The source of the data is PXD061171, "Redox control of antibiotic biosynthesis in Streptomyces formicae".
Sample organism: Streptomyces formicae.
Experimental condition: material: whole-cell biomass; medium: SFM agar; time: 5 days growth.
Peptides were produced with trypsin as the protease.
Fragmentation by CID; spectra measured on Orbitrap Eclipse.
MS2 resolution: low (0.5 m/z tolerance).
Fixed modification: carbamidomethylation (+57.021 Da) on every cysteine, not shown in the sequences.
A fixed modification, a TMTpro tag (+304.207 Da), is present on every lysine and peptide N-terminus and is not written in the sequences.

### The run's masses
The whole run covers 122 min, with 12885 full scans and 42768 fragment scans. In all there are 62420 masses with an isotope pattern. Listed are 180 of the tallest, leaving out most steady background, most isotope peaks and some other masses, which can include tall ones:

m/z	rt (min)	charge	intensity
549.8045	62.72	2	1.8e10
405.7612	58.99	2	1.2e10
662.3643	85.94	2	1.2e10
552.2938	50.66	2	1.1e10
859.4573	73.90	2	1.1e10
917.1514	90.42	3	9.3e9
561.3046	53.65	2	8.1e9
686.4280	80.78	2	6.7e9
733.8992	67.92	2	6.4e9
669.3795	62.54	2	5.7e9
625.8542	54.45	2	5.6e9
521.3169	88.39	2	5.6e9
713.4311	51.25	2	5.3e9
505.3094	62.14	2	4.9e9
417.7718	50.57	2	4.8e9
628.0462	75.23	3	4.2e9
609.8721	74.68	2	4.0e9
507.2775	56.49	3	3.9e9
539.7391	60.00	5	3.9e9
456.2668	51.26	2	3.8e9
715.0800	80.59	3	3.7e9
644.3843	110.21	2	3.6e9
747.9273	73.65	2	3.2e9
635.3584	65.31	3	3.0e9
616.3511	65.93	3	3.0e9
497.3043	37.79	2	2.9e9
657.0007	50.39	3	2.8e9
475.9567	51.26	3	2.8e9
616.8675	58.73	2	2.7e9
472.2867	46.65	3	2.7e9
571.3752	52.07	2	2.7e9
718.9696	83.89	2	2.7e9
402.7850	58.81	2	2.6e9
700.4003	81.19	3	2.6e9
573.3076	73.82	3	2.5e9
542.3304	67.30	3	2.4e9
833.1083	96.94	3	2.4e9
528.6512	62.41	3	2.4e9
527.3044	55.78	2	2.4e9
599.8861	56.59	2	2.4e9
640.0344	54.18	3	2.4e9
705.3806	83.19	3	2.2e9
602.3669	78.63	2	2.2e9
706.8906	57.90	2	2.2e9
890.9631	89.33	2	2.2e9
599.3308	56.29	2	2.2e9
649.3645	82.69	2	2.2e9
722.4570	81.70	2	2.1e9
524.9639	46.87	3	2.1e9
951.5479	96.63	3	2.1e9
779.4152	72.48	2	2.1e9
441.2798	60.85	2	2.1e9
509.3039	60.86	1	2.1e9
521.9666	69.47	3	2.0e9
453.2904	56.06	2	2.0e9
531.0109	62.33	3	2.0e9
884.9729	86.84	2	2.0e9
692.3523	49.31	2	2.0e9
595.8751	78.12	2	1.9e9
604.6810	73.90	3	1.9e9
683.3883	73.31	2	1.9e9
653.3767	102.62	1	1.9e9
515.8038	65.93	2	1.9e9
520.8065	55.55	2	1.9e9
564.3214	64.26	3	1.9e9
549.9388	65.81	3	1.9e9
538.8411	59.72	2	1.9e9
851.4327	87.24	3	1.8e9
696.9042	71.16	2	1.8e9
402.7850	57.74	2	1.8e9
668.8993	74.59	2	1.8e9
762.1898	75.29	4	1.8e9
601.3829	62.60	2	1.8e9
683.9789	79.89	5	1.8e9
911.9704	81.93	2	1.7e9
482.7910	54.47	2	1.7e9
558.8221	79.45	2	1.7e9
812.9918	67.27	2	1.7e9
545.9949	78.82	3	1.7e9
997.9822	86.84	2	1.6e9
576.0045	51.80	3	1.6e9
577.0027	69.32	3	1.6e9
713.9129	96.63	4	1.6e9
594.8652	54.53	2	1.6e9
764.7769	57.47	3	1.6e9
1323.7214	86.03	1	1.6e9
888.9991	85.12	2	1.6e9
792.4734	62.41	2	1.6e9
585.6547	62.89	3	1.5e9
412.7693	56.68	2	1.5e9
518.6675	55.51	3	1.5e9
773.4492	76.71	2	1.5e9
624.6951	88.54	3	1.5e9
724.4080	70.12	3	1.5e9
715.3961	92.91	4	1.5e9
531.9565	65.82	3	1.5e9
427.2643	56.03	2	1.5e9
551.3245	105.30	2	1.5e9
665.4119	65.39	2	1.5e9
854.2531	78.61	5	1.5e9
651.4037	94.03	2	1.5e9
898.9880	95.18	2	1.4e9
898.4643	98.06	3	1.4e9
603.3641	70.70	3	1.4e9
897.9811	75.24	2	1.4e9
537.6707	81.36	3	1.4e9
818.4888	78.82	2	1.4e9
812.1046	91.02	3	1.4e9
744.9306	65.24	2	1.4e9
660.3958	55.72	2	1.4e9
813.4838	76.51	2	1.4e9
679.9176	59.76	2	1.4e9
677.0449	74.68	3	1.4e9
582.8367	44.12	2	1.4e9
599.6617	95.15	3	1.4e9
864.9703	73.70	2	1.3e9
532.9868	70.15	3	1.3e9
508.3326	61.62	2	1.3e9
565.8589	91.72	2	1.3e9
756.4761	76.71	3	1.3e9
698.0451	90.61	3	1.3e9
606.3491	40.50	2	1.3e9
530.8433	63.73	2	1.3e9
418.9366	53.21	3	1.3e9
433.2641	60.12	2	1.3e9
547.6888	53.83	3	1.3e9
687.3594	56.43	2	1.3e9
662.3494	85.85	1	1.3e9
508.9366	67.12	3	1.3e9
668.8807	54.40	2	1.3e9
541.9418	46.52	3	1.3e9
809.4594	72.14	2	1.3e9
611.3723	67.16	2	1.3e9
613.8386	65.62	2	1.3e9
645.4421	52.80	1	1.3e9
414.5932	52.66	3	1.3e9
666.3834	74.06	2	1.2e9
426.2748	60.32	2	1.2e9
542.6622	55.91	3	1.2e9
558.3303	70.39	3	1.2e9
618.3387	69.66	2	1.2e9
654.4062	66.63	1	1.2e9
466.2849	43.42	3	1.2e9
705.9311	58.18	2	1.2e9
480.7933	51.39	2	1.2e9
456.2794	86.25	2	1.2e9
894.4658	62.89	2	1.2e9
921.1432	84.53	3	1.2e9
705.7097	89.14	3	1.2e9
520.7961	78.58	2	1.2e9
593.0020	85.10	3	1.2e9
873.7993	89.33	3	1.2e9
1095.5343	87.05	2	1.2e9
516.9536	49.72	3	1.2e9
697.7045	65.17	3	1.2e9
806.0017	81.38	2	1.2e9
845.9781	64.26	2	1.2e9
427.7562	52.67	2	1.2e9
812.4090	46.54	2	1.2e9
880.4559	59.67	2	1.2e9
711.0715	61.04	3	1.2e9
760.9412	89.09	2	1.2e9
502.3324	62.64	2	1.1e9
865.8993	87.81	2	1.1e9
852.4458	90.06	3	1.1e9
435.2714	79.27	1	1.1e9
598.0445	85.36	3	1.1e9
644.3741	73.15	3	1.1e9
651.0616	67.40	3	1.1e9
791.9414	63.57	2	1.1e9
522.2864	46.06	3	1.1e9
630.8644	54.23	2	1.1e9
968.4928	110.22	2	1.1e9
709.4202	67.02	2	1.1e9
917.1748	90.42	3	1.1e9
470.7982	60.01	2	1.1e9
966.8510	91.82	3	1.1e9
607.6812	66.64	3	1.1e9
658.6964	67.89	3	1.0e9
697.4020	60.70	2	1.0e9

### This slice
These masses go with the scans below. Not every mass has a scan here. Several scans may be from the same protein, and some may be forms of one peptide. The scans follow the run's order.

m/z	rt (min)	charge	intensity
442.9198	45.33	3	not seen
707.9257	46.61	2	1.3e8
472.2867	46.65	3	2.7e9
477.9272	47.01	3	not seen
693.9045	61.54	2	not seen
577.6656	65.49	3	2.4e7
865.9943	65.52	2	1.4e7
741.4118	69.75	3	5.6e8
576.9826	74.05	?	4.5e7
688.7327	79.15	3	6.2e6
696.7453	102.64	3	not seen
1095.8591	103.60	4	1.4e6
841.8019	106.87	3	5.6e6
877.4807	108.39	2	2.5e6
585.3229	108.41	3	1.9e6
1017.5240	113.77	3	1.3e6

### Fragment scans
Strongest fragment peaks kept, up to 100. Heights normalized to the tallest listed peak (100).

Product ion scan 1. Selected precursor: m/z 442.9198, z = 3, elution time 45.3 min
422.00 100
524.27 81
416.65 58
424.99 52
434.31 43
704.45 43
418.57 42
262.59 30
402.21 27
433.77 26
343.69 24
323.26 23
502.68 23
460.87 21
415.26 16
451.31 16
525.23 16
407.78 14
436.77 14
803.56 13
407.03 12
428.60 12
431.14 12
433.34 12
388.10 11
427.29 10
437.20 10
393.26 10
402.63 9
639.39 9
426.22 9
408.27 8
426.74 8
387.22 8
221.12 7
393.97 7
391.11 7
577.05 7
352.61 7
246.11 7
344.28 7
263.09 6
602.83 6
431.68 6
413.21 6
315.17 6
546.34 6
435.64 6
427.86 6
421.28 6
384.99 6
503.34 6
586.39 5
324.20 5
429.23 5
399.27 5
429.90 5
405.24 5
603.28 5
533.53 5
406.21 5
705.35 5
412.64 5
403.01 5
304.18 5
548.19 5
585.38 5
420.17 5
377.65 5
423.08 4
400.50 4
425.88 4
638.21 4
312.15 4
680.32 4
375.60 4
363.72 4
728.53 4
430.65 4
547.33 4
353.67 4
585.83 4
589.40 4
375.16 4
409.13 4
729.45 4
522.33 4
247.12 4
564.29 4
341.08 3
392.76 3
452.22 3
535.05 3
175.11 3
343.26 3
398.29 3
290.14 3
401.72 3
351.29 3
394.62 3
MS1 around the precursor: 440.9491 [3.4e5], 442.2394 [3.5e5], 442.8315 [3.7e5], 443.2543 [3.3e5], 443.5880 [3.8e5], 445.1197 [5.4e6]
Peak annotations: 175.11 [y1], 262.59 [y4 2+], 290.14 [y2], 393.26 [b6-H2O 2+], 402.21 [b6 2+], 415.26 [b2-H2O], 427.29 [y3], 433.34 [b2], 437.20 [parent-H2O 3+], 524.27 [y4], 525.23 [y4 isotope], 546.34 [b3], 680.32 [y6], 704.45 [b5], 705.35 [b5 isotope], 803.56 [b6]
Interpretation: GALTGVPHDR
Confidence in the match: very high
From: Ribonuclease J (rnj, A0A291QGQ4)

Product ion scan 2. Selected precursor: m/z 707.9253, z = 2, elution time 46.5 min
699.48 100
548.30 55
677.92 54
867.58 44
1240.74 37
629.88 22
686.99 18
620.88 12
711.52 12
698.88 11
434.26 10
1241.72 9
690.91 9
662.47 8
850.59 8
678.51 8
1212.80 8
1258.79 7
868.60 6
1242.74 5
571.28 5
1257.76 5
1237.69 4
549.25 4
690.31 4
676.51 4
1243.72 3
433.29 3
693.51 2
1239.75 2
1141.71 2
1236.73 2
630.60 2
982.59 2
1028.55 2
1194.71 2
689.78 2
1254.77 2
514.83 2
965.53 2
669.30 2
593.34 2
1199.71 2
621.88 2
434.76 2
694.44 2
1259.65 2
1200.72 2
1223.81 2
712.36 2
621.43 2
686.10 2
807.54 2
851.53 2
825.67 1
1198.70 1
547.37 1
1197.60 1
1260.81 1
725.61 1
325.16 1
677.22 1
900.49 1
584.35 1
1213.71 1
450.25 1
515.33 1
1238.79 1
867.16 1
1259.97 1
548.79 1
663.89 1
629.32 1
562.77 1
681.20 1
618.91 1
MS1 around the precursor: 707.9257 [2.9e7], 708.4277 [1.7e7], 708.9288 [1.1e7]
Peak annotations: 433.29 [b1], 434.26 [y7 2+], 548.30 [b2], 620.88 [b8 2+], 676.51 [a3], 693.51 [y6-H2O], 698.88 [parent-H2O 2+], 711.52 [y6], 712.36 [y6 isotope], 850.59 [y7-NH3], 851.53 [y7-NH3 isotope], 867.58 [y7], 868.60 [y7 isotope], 982.59 [y8], 1028.55 [b6], 1141.71 [b7], 1212.80 [a8], 1240.74 [b8], 1241.72 [b8 isotope]
Interpretation: QDRPVQLVR
Confidence in the match: very high
From: Putative carboxypeptidase (KY5_7109, A0A291QKS6)

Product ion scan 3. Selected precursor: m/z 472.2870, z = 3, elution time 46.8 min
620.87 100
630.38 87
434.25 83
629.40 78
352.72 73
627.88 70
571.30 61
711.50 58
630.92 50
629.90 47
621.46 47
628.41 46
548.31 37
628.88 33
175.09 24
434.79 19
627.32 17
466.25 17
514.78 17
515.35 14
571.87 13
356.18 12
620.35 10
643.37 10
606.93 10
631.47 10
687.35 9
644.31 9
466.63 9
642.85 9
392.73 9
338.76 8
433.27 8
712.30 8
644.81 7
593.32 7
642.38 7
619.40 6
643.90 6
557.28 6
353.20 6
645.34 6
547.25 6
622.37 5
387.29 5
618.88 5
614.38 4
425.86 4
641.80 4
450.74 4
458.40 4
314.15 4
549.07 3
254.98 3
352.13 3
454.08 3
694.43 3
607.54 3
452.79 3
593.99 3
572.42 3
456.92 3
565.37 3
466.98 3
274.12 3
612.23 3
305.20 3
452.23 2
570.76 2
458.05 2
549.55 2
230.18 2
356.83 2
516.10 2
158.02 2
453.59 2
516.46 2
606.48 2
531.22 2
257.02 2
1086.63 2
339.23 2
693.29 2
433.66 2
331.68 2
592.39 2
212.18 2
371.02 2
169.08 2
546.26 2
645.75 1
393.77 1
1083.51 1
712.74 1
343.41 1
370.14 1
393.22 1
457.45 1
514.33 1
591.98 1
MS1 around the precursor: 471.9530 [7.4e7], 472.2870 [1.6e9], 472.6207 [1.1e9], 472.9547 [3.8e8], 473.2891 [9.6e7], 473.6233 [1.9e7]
Same neutral mass as scan 2, in a different charge state and at about the same time. Shared peaks include that scan's b1, b2, b8 2+, y6 and y7 2+.
Peak annotations: 175.09 [y1], 274.12 [y2], 352.72 [b3 2+], 356.18 [y6 2+], 387.29 [y3], 392.73 [b4-NH3 2+ or b4-H2O 2+], 433.27 [b1], 434.25 [y7 2+], 450.74 [b5 2+], 466.25 [parent-H2O 3+], 514.78 [b6 2+], 515.35 [y4], 548.31 [b2], 571.30 [b7 2+], 614.38 [y5], 620.87 [b8 2+], 687.35 [b3-NH3], 711.50 [y6]
Interpretation: QDRPVQLVR
Confidence in the match: very high
From: Putative carboxypeptidase (KY5_7109, A0A291QKS6)

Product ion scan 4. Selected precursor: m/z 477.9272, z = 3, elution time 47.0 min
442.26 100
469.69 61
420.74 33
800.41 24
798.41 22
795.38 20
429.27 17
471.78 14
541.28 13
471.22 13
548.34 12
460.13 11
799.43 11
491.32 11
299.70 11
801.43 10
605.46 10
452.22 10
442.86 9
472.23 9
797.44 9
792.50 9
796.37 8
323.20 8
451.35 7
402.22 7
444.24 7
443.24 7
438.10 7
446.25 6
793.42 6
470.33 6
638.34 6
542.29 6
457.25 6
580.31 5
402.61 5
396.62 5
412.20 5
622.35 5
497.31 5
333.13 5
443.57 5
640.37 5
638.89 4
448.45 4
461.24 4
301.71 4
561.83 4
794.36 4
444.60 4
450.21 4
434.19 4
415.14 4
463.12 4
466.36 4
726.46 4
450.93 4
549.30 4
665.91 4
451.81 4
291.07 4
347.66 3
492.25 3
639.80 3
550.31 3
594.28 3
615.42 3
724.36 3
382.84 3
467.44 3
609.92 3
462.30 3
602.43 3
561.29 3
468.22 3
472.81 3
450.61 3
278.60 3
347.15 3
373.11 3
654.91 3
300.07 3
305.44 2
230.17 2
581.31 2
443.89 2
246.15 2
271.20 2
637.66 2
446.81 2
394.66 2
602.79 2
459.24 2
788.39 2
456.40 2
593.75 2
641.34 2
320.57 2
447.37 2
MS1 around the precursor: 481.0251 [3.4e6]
Peak annotations: 333.13 [y3], 442.26 [y8 2+], 452.22 [y4-H2O], 470.33 [y4], 471.22 [y9 2+], 491.32 [b2], 492.25 [b2 isotope], 541.28 [y5], 542.29 [y5 isotope], 548.34 [b3], 549.30 [b3 isotope], 640.37 [y6], 641.34 [y6 isotope], 792.50 [b5]
Interpretation: ADGPFVAHSAR
Confidence in the match: very high
From: Methyltransferase type 11 domain-containing protein (KY5_5148, A0A291QF76)

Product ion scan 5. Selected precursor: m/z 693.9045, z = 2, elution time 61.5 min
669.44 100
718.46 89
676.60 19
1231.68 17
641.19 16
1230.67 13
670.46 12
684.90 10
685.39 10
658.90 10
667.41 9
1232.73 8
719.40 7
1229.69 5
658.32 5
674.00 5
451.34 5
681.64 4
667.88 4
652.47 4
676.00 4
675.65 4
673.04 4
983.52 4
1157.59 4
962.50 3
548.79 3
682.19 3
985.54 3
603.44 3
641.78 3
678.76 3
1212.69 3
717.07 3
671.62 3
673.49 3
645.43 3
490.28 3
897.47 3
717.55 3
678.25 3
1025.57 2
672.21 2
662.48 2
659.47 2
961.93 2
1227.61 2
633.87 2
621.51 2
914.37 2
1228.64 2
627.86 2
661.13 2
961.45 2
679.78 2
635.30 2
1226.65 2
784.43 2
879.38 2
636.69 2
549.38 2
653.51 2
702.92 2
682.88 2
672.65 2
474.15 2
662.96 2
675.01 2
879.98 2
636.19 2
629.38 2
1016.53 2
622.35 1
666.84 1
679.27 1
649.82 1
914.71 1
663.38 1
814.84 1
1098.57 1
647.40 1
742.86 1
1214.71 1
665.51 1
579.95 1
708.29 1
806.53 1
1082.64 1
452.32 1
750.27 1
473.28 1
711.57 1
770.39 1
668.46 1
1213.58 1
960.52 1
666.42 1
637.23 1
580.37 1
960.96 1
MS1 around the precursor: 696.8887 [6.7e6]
Peak annotations: 490.28 [b2], 603.44 [b3], 652.47 [y6-NH3], 653.51 [y6-NH3 isotope], 669.44 [y6], 670.46 [y6 isotope], 684.90 [parent-H2O 2+], 718.46 [b4], 719.40 [b4 isotope], 985.54 [b7], 1025.57 [y9], 1212.69 [b9], 1213.58 [b9 isotope]
Interpretation: GQLDPVALNR
Confidence in the match: very high
From: Putative conserved protein, contains double-stranded beta-helix domain (KY5_7859c, A0A291QMX6)

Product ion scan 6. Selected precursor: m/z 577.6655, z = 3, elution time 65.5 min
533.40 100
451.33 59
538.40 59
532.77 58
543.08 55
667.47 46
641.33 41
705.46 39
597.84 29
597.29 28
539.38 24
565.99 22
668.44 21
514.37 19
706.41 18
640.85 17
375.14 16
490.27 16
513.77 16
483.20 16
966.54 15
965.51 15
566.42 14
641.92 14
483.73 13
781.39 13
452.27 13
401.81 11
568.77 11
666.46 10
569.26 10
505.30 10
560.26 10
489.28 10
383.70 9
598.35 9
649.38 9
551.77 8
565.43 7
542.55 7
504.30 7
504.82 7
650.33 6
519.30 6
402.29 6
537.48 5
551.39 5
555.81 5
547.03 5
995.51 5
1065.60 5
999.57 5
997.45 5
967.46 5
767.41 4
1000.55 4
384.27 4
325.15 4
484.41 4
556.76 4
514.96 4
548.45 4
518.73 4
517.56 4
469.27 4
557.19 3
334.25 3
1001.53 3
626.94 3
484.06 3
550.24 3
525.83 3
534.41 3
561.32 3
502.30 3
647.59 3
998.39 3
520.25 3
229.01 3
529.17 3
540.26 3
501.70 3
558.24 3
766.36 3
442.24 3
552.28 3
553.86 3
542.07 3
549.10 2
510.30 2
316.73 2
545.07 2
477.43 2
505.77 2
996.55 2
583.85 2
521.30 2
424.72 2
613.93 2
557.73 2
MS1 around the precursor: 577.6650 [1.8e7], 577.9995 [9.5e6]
Peak annotations: 383.70 [y4 2+], 401.81 [b5 2+], 451.33 [y1], 452.27 [y1 isotope], 483.20 [b6 2+], 513.77 [y6 2+], 532.77 [b7 2+], 538.40 [y2], 539.38 [y2 isotope], 597.29 [b8 2+], 613.93 [y8 2+], 641.33 [b9 2+], 649.38 [y3-H2O], 667.47 [y3], 668.44 [y3 isotope], 705.46 [b4], 706.41 [b4 isotope], 965.51 [b6]
Interpretation: LSEAPYVESK
Confidence in the match: very high
From: Carbon starvation protein A (KY5_5357c, A0A291QG06)

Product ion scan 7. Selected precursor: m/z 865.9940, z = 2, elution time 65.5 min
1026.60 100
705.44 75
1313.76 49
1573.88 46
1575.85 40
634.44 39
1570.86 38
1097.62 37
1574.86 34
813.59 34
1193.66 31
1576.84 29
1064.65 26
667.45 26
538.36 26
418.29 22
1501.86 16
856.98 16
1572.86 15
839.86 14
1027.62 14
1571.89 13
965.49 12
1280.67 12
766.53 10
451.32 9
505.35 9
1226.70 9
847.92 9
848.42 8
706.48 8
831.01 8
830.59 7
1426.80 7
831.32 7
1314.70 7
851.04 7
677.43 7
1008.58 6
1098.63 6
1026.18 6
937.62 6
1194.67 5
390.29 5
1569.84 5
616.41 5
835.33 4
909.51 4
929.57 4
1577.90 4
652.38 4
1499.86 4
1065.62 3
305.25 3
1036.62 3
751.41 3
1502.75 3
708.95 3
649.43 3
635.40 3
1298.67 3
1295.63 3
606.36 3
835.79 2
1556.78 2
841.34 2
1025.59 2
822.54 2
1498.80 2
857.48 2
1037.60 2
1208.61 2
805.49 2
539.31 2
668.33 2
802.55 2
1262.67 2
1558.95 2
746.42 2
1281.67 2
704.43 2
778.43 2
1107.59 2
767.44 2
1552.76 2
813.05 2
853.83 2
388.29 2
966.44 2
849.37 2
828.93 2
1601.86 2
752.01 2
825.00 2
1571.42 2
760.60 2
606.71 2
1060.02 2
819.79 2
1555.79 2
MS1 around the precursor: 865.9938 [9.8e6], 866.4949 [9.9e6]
Same neutral mass as scan 6, at another charge and at about the same time. Recurring here: scan 6's b4, b6, y1, y2 and y3.
Peak annotations: 390.29 [a1], 418.29 [b1], 451.32 [y1], 505.35 [b2], 538.36 [y2], 539.31 [y2 isotope], 606.36 [a3], 616.41 [b3-H2O], 634.44 [b3], 635.40 [b3 isotope], 649.43 [y3-H2O], 667.45 [y3], 668.33 [y3 isotope], 677.43 [a4], 705.44 [b4], 706.48 [b4 isotope], 766.53 [y4], 767.44 [y4 isotope], 802.55 [b5], 856.98 [parent-H2O 2+], 929.57 [y5], 937.62 [a6], 965.49 [b6], 966.44 [b6 isotope], 1008.58 [y6-H2O], 1026.60 [y6], 1027.62 [y6 isotope], 1036.62 [a7], 1064.65 [b7], 1065.62 [b7 isotope], 1097.62 [y7], 1098.63 [y7 isotope], 1193.66 [b8], 1194.67 [b8 isotope], 1208.61 [y8-H2O], 1226.70 [y8], 1262.67 [b9-H2O], 1280.67 [b9], 1281.67 [b9 isotope], 1295.63 [y9-H2O], 1313.76 [y9], 1314.70 [y9 isotope]
Interpretation: LSEAPYVESK
Confidence in the match: very high
From: Carbon starvation protein A (KY5_5357c, A0A291QG06)

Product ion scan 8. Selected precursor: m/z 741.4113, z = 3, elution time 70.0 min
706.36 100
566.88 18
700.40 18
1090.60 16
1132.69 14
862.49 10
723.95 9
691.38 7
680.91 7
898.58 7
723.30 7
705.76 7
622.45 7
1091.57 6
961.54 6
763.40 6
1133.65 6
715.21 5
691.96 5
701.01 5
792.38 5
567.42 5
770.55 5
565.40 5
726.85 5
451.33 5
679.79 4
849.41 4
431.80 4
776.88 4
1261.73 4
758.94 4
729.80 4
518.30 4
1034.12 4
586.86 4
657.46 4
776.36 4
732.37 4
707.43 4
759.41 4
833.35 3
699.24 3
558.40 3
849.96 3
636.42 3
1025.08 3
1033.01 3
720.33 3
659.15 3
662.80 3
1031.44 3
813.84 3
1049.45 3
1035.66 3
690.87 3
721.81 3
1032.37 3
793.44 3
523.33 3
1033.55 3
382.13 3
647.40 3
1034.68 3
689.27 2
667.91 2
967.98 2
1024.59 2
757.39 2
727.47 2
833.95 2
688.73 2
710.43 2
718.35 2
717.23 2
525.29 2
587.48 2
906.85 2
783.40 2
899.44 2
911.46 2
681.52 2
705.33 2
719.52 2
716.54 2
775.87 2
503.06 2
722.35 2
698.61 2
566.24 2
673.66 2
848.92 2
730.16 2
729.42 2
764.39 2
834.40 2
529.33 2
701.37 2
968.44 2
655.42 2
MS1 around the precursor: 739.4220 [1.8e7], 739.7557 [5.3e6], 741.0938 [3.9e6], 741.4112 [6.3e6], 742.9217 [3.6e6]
Peak annotations: 518.30 [y8 2+], 566.88 [y9 2+], 657.46 [y5], 680.91 [y11 2+], 706.36 [b4], 707.43 [b4 isotope], 758.94 [y13 2+], 763.40 [b5], 764.39 [b5 isotope], 770.55 [y6], 862.49 [b6], 898.58 [y7], 899.44 [y7 isotope], 961.54 [b7], 1035.66 [y8], 1090.60 [b8], 1091.57 [b8 isotope], 1132.69 [y9], 1133.65 [y9 isotope], 1261.73 [y10]
Interpretation: SAQDGVVEPHQLQQLIR
Confidence in the match: very high
From: Ribonuclease J (rnj, A0A291QGQ4)

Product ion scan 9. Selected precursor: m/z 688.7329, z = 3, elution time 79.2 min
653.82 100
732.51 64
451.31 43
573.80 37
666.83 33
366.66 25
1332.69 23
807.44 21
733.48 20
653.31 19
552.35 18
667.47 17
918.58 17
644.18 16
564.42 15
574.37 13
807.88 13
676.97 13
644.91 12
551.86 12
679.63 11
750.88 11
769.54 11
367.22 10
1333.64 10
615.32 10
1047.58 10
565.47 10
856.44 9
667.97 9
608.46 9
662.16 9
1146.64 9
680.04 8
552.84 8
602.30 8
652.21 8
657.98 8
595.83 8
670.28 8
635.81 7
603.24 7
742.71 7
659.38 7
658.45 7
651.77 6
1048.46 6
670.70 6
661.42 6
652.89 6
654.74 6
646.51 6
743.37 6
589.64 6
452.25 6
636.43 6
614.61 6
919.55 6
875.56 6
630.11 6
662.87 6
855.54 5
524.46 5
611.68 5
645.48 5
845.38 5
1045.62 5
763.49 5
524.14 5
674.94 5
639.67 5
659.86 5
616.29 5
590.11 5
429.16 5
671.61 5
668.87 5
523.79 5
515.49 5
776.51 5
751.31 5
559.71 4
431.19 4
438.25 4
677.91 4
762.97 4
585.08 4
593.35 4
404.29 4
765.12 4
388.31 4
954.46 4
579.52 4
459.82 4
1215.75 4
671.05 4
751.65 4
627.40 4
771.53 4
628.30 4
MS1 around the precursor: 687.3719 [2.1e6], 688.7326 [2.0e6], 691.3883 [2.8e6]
Peak annotations: 366.66 [y4 2+], 404.29 [b1], 451.31 [y1], 452.25 [y1 isotope], 564.42 [y2], 573.80 [b9 2+], 602.30 [b10 2+], 644.91 [y10 2+], 666.83 [b11 2+], 679.63 [y11-H2O 2+], 732.51 [y4], 733.48 [y4 isotope], 750.88 [b13 2+], 776.51 [b5], 807.44 [b14 2+], 875.56 [b6], 918.58 [y6], 919.55 [y6 isotope], 1047.58 [b8], 1048.46 [b8 isotope], 1146.64 [b9], 1332.69 [b11], 1333.64 [b11 isotope]
Interpretation: VDGLSVGDVGEPALK
Confidence in the match: very high
From: Ribonuclease J (rnj, A0A291QGQ4)

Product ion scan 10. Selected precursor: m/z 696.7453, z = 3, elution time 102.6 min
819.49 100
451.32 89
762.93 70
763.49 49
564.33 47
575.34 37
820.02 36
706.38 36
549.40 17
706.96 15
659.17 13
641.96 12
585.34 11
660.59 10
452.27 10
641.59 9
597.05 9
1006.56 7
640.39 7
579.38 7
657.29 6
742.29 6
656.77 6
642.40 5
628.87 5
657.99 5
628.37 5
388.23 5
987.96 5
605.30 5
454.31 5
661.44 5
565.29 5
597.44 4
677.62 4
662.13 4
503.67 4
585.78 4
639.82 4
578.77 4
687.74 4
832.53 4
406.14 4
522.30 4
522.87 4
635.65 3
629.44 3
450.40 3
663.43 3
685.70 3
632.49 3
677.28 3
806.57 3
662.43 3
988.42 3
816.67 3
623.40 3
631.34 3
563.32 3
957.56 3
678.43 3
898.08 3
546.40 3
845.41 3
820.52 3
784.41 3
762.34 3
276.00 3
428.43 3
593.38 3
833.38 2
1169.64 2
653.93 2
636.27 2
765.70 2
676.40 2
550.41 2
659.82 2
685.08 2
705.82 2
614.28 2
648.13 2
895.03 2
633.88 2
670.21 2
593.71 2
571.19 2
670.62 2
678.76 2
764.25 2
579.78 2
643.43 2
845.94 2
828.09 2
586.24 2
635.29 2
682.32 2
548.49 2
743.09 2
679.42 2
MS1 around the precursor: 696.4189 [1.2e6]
Peak annotations: 406.14 [b1], 451.32 [y1], 452.27 [y1 isotope], 564.33 [y2], 565.29 [y2 isotope], 585.34 [b7 2+], 641.96 [b8 2+], 660.59 [y3-NH3], 661.44 [y3-NH3 isotope], 677.62 [y3], 706.38 [b9 2+], 762.93 [b10 2+], 806.57 [y4], 819.49 [b11 2+], 1006.56 [b6], 1169.64 [b7]
Interpretation: TEFPQVYLELLK
Confidence in the match: very high
From: Galactose-1-phosphate uridylyltransferase (KY5_3341c, A0A291Q9I6)

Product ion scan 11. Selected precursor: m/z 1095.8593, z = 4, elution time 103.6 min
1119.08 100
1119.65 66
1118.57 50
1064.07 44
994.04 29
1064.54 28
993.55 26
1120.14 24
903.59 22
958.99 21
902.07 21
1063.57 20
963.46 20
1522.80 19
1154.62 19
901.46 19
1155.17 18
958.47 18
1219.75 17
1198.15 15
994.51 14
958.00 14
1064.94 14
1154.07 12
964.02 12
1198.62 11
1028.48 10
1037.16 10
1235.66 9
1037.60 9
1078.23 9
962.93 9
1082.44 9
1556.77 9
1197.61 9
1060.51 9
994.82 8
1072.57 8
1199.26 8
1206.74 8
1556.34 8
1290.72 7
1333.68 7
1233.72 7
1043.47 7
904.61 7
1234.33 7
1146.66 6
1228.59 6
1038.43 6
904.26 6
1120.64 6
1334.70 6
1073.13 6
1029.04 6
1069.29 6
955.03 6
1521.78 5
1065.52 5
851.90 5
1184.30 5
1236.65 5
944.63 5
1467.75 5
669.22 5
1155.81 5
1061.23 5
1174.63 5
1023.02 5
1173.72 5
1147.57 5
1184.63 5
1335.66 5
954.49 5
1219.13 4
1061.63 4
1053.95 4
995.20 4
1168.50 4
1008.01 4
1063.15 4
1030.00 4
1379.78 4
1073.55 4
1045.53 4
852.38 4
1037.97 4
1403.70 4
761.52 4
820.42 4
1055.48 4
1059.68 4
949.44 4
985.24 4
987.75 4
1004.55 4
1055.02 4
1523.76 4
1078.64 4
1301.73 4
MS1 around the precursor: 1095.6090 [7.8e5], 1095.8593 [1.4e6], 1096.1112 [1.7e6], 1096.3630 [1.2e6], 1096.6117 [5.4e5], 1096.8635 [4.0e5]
Peak annotations: 903.59 [y6], 1037.16 [b20 2+], 1060.51 [b9], 1064.07 [b21-H2O 2+], 1072.57 [b21 2+ or y7-NH3], 1119.08 [y19 2+], 1146.66 [y8], 1147.57 [y8 isotope], 1154.62 [y20 2+], 1173.72 [b10], 1198.15 [y21 2+], 1301.73 [b11], 1556.77 [b15-NH3]
Interpretation: LAGAGASLDIQTGGGEVLASAPTLPPLAVATEGWPANVAK isolated at M+1
Confidence in the match: high
From: Methyltransferase type 11 domain-containing protein (KY5_5148, A0A291QF76)

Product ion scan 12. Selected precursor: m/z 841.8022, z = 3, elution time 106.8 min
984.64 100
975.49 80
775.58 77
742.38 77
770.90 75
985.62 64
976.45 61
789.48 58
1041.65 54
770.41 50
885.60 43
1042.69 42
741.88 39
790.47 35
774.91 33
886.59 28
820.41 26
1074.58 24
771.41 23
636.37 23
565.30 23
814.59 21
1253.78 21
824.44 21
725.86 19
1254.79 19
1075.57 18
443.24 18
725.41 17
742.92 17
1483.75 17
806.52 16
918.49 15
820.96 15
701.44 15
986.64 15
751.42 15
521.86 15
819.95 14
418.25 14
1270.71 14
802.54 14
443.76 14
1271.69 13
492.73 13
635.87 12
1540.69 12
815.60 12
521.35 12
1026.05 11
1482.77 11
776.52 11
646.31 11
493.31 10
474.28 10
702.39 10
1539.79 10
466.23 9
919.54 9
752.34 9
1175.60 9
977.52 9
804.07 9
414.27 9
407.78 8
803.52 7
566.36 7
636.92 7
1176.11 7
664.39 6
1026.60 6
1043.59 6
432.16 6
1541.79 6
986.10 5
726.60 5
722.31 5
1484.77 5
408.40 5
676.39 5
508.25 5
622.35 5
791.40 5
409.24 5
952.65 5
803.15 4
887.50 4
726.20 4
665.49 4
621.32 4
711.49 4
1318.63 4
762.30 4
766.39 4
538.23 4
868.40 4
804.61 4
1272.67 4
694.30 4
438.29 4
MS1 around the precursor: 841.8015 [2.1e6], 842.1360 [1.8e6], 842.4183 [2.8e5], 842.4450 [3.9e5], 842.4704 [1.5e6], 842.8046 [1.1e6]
Peak annotations: 418.25 [b1], 474.28 [y4], 621.32 [y5], 635.87 [y12 2+], 701.44 [b3], 725.41 [b11 2+], 741.88 [y14 2+], 770.41 [y15 2+], 774.91 [b12 2+], 789.48 [y7], 790.47 [y7 isotope], 814.59 [b4], 815.60 [b4 isotope], 820.41 [y16 2+], 885.60 [b5], 886.59 [b5 isotope], 918.49 [y8], 919.54 [y8 isotope], 975.49 [y9], 976.45 [y9 isotope], 984.64 [b6], 985.62 [b6 isotope], 1041.65 [b7], 1042.69 [b7 isotope], 1074.58 [y10], 1075.57 [y10 isotope], 1253.78 [b9], 1254.79 [b9 isotope], 1270.71 [y12], 1271.69 [y12 isotope], 1482.77 [y14], 1539.79 [y15]
Interpretation: LPWLAVGPDPVVGEPAFDLAR
Confidence in the match: very high
From: Putative phosphotransferase (KY5_5845c, A0A291QHE1)

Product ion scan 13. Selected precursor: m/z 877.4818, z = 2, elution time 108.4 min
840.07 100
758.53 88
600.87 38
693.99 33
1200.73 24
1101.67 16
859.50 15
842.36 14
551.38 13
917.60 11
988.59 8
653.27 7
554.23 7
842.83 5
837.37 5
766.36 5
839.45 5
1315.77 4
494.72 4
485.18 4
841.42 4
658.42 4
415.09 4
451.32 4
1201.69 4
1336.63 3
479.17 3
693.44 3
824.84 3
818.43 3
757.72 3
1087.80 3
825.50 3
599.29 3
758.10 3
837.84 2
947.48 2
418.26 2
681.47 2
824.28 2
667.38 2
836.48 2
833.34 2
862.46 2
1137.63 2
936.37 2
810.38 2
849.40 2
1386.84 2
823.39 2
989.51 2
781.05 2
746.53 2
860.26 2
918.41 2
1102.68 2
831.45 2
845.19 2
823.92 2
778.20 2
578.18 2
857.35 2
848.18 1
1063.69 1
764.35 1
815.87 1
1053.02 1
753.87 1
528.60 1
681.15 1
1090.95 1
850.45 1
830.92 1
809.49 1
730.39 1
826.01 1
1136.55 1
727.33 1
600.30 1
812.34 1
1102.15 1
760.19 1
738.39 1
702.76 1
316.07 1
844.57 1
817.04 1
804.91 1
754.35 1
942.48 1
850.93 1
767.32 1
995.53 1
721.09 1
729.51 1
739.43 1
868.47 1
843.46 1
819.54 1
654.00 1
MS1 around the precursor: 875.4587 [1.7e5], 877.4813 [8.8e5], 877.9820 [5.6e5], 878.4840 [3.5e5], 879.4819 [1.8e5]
Peak annotations: 418.26 [b1], 554.23 [y5], 653.27 [y6], 766.36 [y7], 767.32 [y7 isotope], 818.43 [b5], 819.54 [b5 isotope], 837.37 [y8], 917.60 [b6], 936.37 [y9], 988.59 [b7], 1101.67 [b8], 1200.73 [b9], 1201.69 [b9 isotope], 1315.77 [b10], 1336.63 [y13], 1386.84 [b11]
Interpretation: IVETAVALVDAEYG
Confidence in the match: high
From: GAF:ATP-binding region, ATPase-like (KY5_7230c, A0A291QL06)

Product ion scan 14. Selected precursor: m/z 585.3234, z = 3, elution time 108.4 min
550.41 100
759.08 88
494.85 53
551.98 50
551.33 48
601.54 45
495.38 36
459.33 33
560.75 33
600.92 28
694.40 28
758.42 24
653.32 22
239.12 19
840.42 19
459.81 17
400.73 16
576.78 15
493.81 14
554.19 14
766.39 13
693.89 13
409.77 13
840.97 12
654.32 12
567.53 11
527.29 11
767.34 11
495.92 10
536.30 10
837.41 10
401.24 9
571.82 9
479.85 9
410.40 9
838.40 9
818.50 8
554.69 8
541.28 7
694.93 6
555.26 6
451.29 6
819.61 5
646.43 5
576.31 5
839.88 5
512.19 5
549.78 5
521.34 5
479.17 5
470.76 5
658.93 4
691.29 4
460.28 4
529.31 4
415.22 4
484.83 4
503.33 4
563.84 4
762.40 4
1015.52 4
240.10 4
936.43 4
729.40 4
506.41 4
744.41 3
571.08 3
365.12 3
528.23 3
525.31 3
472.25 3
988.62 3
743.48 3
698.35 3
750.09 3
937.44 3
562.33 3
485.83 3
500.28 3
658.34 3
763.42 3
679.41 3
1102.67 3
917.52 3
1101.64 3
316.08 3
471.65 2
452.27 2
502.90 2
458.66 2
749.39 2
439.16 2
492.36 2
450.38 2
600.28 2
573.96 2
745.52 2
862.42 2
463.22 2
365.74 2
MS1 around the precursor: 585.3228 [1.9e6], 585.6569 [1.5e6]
Same neutral mass as scan 13, at another charge and at about the same time. The peaks in common include scan 13's b6, b7, b8, y5, y6, y7, y8 and y9.
Peak annotations: 239.12 [y2], 439.16 [y4], 459.33 [b6 2+], 494.85 [b7 2+], 536.30 [y5-H2O], 554.19 [y5], 600.92 [b9 2+], 646.43 [b3], 653.32 [y6], 654.32 [y6 isotope], 694.40 [b11 2+], 758.42 [b12 2+], 766.39 [y7], 818.50 [b5], 819.61 [b5 isotope], 837.41 [y8], 840.42 [b13 2+], 917.52 [b6], 936.43 [y9], 988.62 [b7], 1101.64 [b8]
Interpretation: IVETAVALVDAEYG
Confidence in the match: high
From: GAF:ATP-binding region, ATPase-like (KY5_7230c, A0A291QL06)

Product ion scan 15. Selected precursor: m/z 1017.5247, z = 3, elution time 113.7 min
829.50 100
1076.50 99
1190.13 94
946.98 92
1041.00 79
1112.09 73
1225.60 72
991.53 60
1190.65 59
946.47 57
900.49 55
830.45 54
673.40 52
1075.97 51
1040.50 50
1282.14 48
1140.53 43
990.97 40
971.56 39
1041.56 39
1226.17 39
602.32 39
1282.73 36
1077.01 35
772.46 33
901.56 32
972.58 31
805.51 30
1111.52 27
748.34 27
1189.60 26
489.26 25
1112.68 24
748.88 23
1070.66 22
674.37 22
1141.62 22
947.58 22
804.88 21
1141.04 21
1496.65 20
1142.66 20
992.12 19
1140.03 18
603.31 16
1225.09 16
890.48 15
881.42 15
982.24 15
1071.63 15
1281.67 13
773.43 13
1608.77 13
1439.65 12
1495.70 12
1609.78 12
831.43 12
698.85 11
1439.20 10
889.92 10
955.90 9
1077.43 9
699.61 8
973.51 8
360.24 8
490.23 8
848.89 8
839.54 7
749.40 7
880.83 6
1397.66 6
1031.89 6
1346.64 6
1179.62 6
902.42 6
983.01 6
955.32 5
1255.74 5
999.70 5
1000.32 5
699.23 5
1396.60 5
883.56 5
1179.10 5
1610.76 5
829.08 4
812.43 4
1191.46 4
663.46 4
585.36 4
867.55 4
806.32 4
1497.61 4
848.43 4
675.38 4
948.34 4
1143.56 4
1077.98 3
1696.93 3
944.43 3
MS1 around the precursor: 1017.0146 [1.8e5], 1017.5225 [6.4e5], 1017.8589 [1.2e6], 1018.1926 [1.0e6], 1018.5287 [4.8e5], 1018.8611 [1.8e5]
Peak annotations: 360.24 [y3], 489.26 [y4], 585.36 [y5-NH3], 602.32 [y5], 603.31 [y5 isotope], 673.40 [y6], 674.37 [y6 isotope], 698.85 [b11 2+], 748.34 [b5-H2O or b12 2+], 772.46 [y7], 773.43 [y7 isotope], 804.88 [b13 2+], 812.43 [y8-NH3], 829.50 [y8], 830.45 [y8 isotope], 839.54 [b14-H2O 2+], 848.43 [b14 2+], 881.42 [b6], 883.56 [y9-NH3], 889.92 [b15-H2O 2+], 900.49 [y9], 901.56 [y9 isotope], 946.47 [b16-H2O 2+], 955.90 [b16 2+], 971.56 [y10], 972.58 [y10 isotope], 982.24 [b17-H2O 2+], 990.97 [b17 2+], 1041.00 [b18 2+], 1070.66 [y11], 1071.63 [y11 isotope], 1075.97 [b19 2+], 1111.52 [b20 2+], 1140.53 [b21 2+], 1141.62 [y12], 1142.66 [y12 isotope], 1189.60 [b22 2+], 1225.60 [b23 2+], 1282.14 [b24 2+], 1396.60 [b11], 1439.20 [b27 2+], 1495.70 [b12], 1608.77 [b13], 1609.78 [b13 isotope]
Interpretation: GGAEFDAEDEAVLSTLAVAAGVAIENAR
Confidence in the match: very high
From: GAF:ATP-binding region, ATPase-like (KY5_7230c, A0A291QL06)

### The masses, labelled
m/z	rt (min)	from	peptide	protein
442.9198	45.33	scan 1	GALTGVPHDR	rnj
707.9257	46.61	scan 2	QDRPVQLVR	Putative carboxypeptidase (A0A291QKS6)
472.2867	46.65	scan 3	QDRPVQLVR	Putative carboxypeptidase (A0A291QKS6)
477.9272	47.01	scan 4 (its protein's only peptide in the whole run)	ADGPFVAHSAR	Methyltransferase type 11 domain-containing protein (A0A291QF76) (rests on one peptide)
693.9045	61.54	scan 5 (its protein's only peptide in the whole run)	GQLDPVALNR	Putative conserved protein, contains double-stranded beta-helix domain (A0A291QMX6) (rests on one peptide)
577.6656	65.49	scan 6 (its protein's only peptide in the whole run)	LSEAPYVESK	Carbon starvation protein A (A0A291QG06) (rests on one peptide)
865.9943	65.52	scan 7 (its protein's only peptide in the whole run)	LSEAPYVESK	Carbon starvation protein A (A0A291QG06) (rests on one peptide)
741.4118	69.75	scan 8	SAQDGVVEPHQLQQLIR	rnj
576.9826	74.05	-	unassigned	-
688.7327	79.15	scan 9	VDGLSVGDVGEPALK	rnj
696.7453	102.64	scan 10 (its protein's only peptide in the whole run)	TEFPQVYLELLK	Galactose-1-phosphate uridylyltransferase (A0A291Q9I6) (rests on one peptide)
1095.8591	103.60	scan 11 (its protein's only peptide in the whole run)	LAGAGASLDIQTGGGEVLASAPTLPPLAVATEGWPANVAK isolated at M+1	Methyltransferase type 11 domain-containing protein (A0A291QF76) (rests on one peptide)
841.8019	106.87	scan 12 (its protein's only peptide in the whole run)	LPWLAVGPDPVVGEPAFDLAR	Putative phosphotransferase (A0A291QHE1) (rests on one peptide)
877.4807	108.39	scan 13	IVETAVALVDAEYG	GAF:ATP-binding region, ATPase-like (A0A291QL06)
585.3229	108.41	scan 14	IVETAVALVDAEYG	GAF:ATP-binding region, ATPase-like (A0A291QL06)
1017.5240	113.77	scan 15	GGAEFDAEDEAVLSTLAVAAGVAIENAR	GAF:ATP-binding region, ATPase-like (A0A291QL06)

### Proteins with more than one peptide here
- Scans 1, 8 and 9: 3 peptides of Ribonuclease J (rnj, A0A291QGQ4). These scans cover residues 412-421, 451-465 and 521-537 of its 561 residues.
- Scans 4 and 11: 2 peptides of Methyltransferase type 11 domain-containing protein (KY5_5148, A0A291QF76). These scans cover residues 53-92 and 241-251 of its 259 residues.
- Scans 13, 14 and 15: 2 peptides of GAF:ATP-binding region, ATPase-like (KY5_7230c, A0A291QL06). These scans cover residues 61-74 and 167-194 of its 573 residues.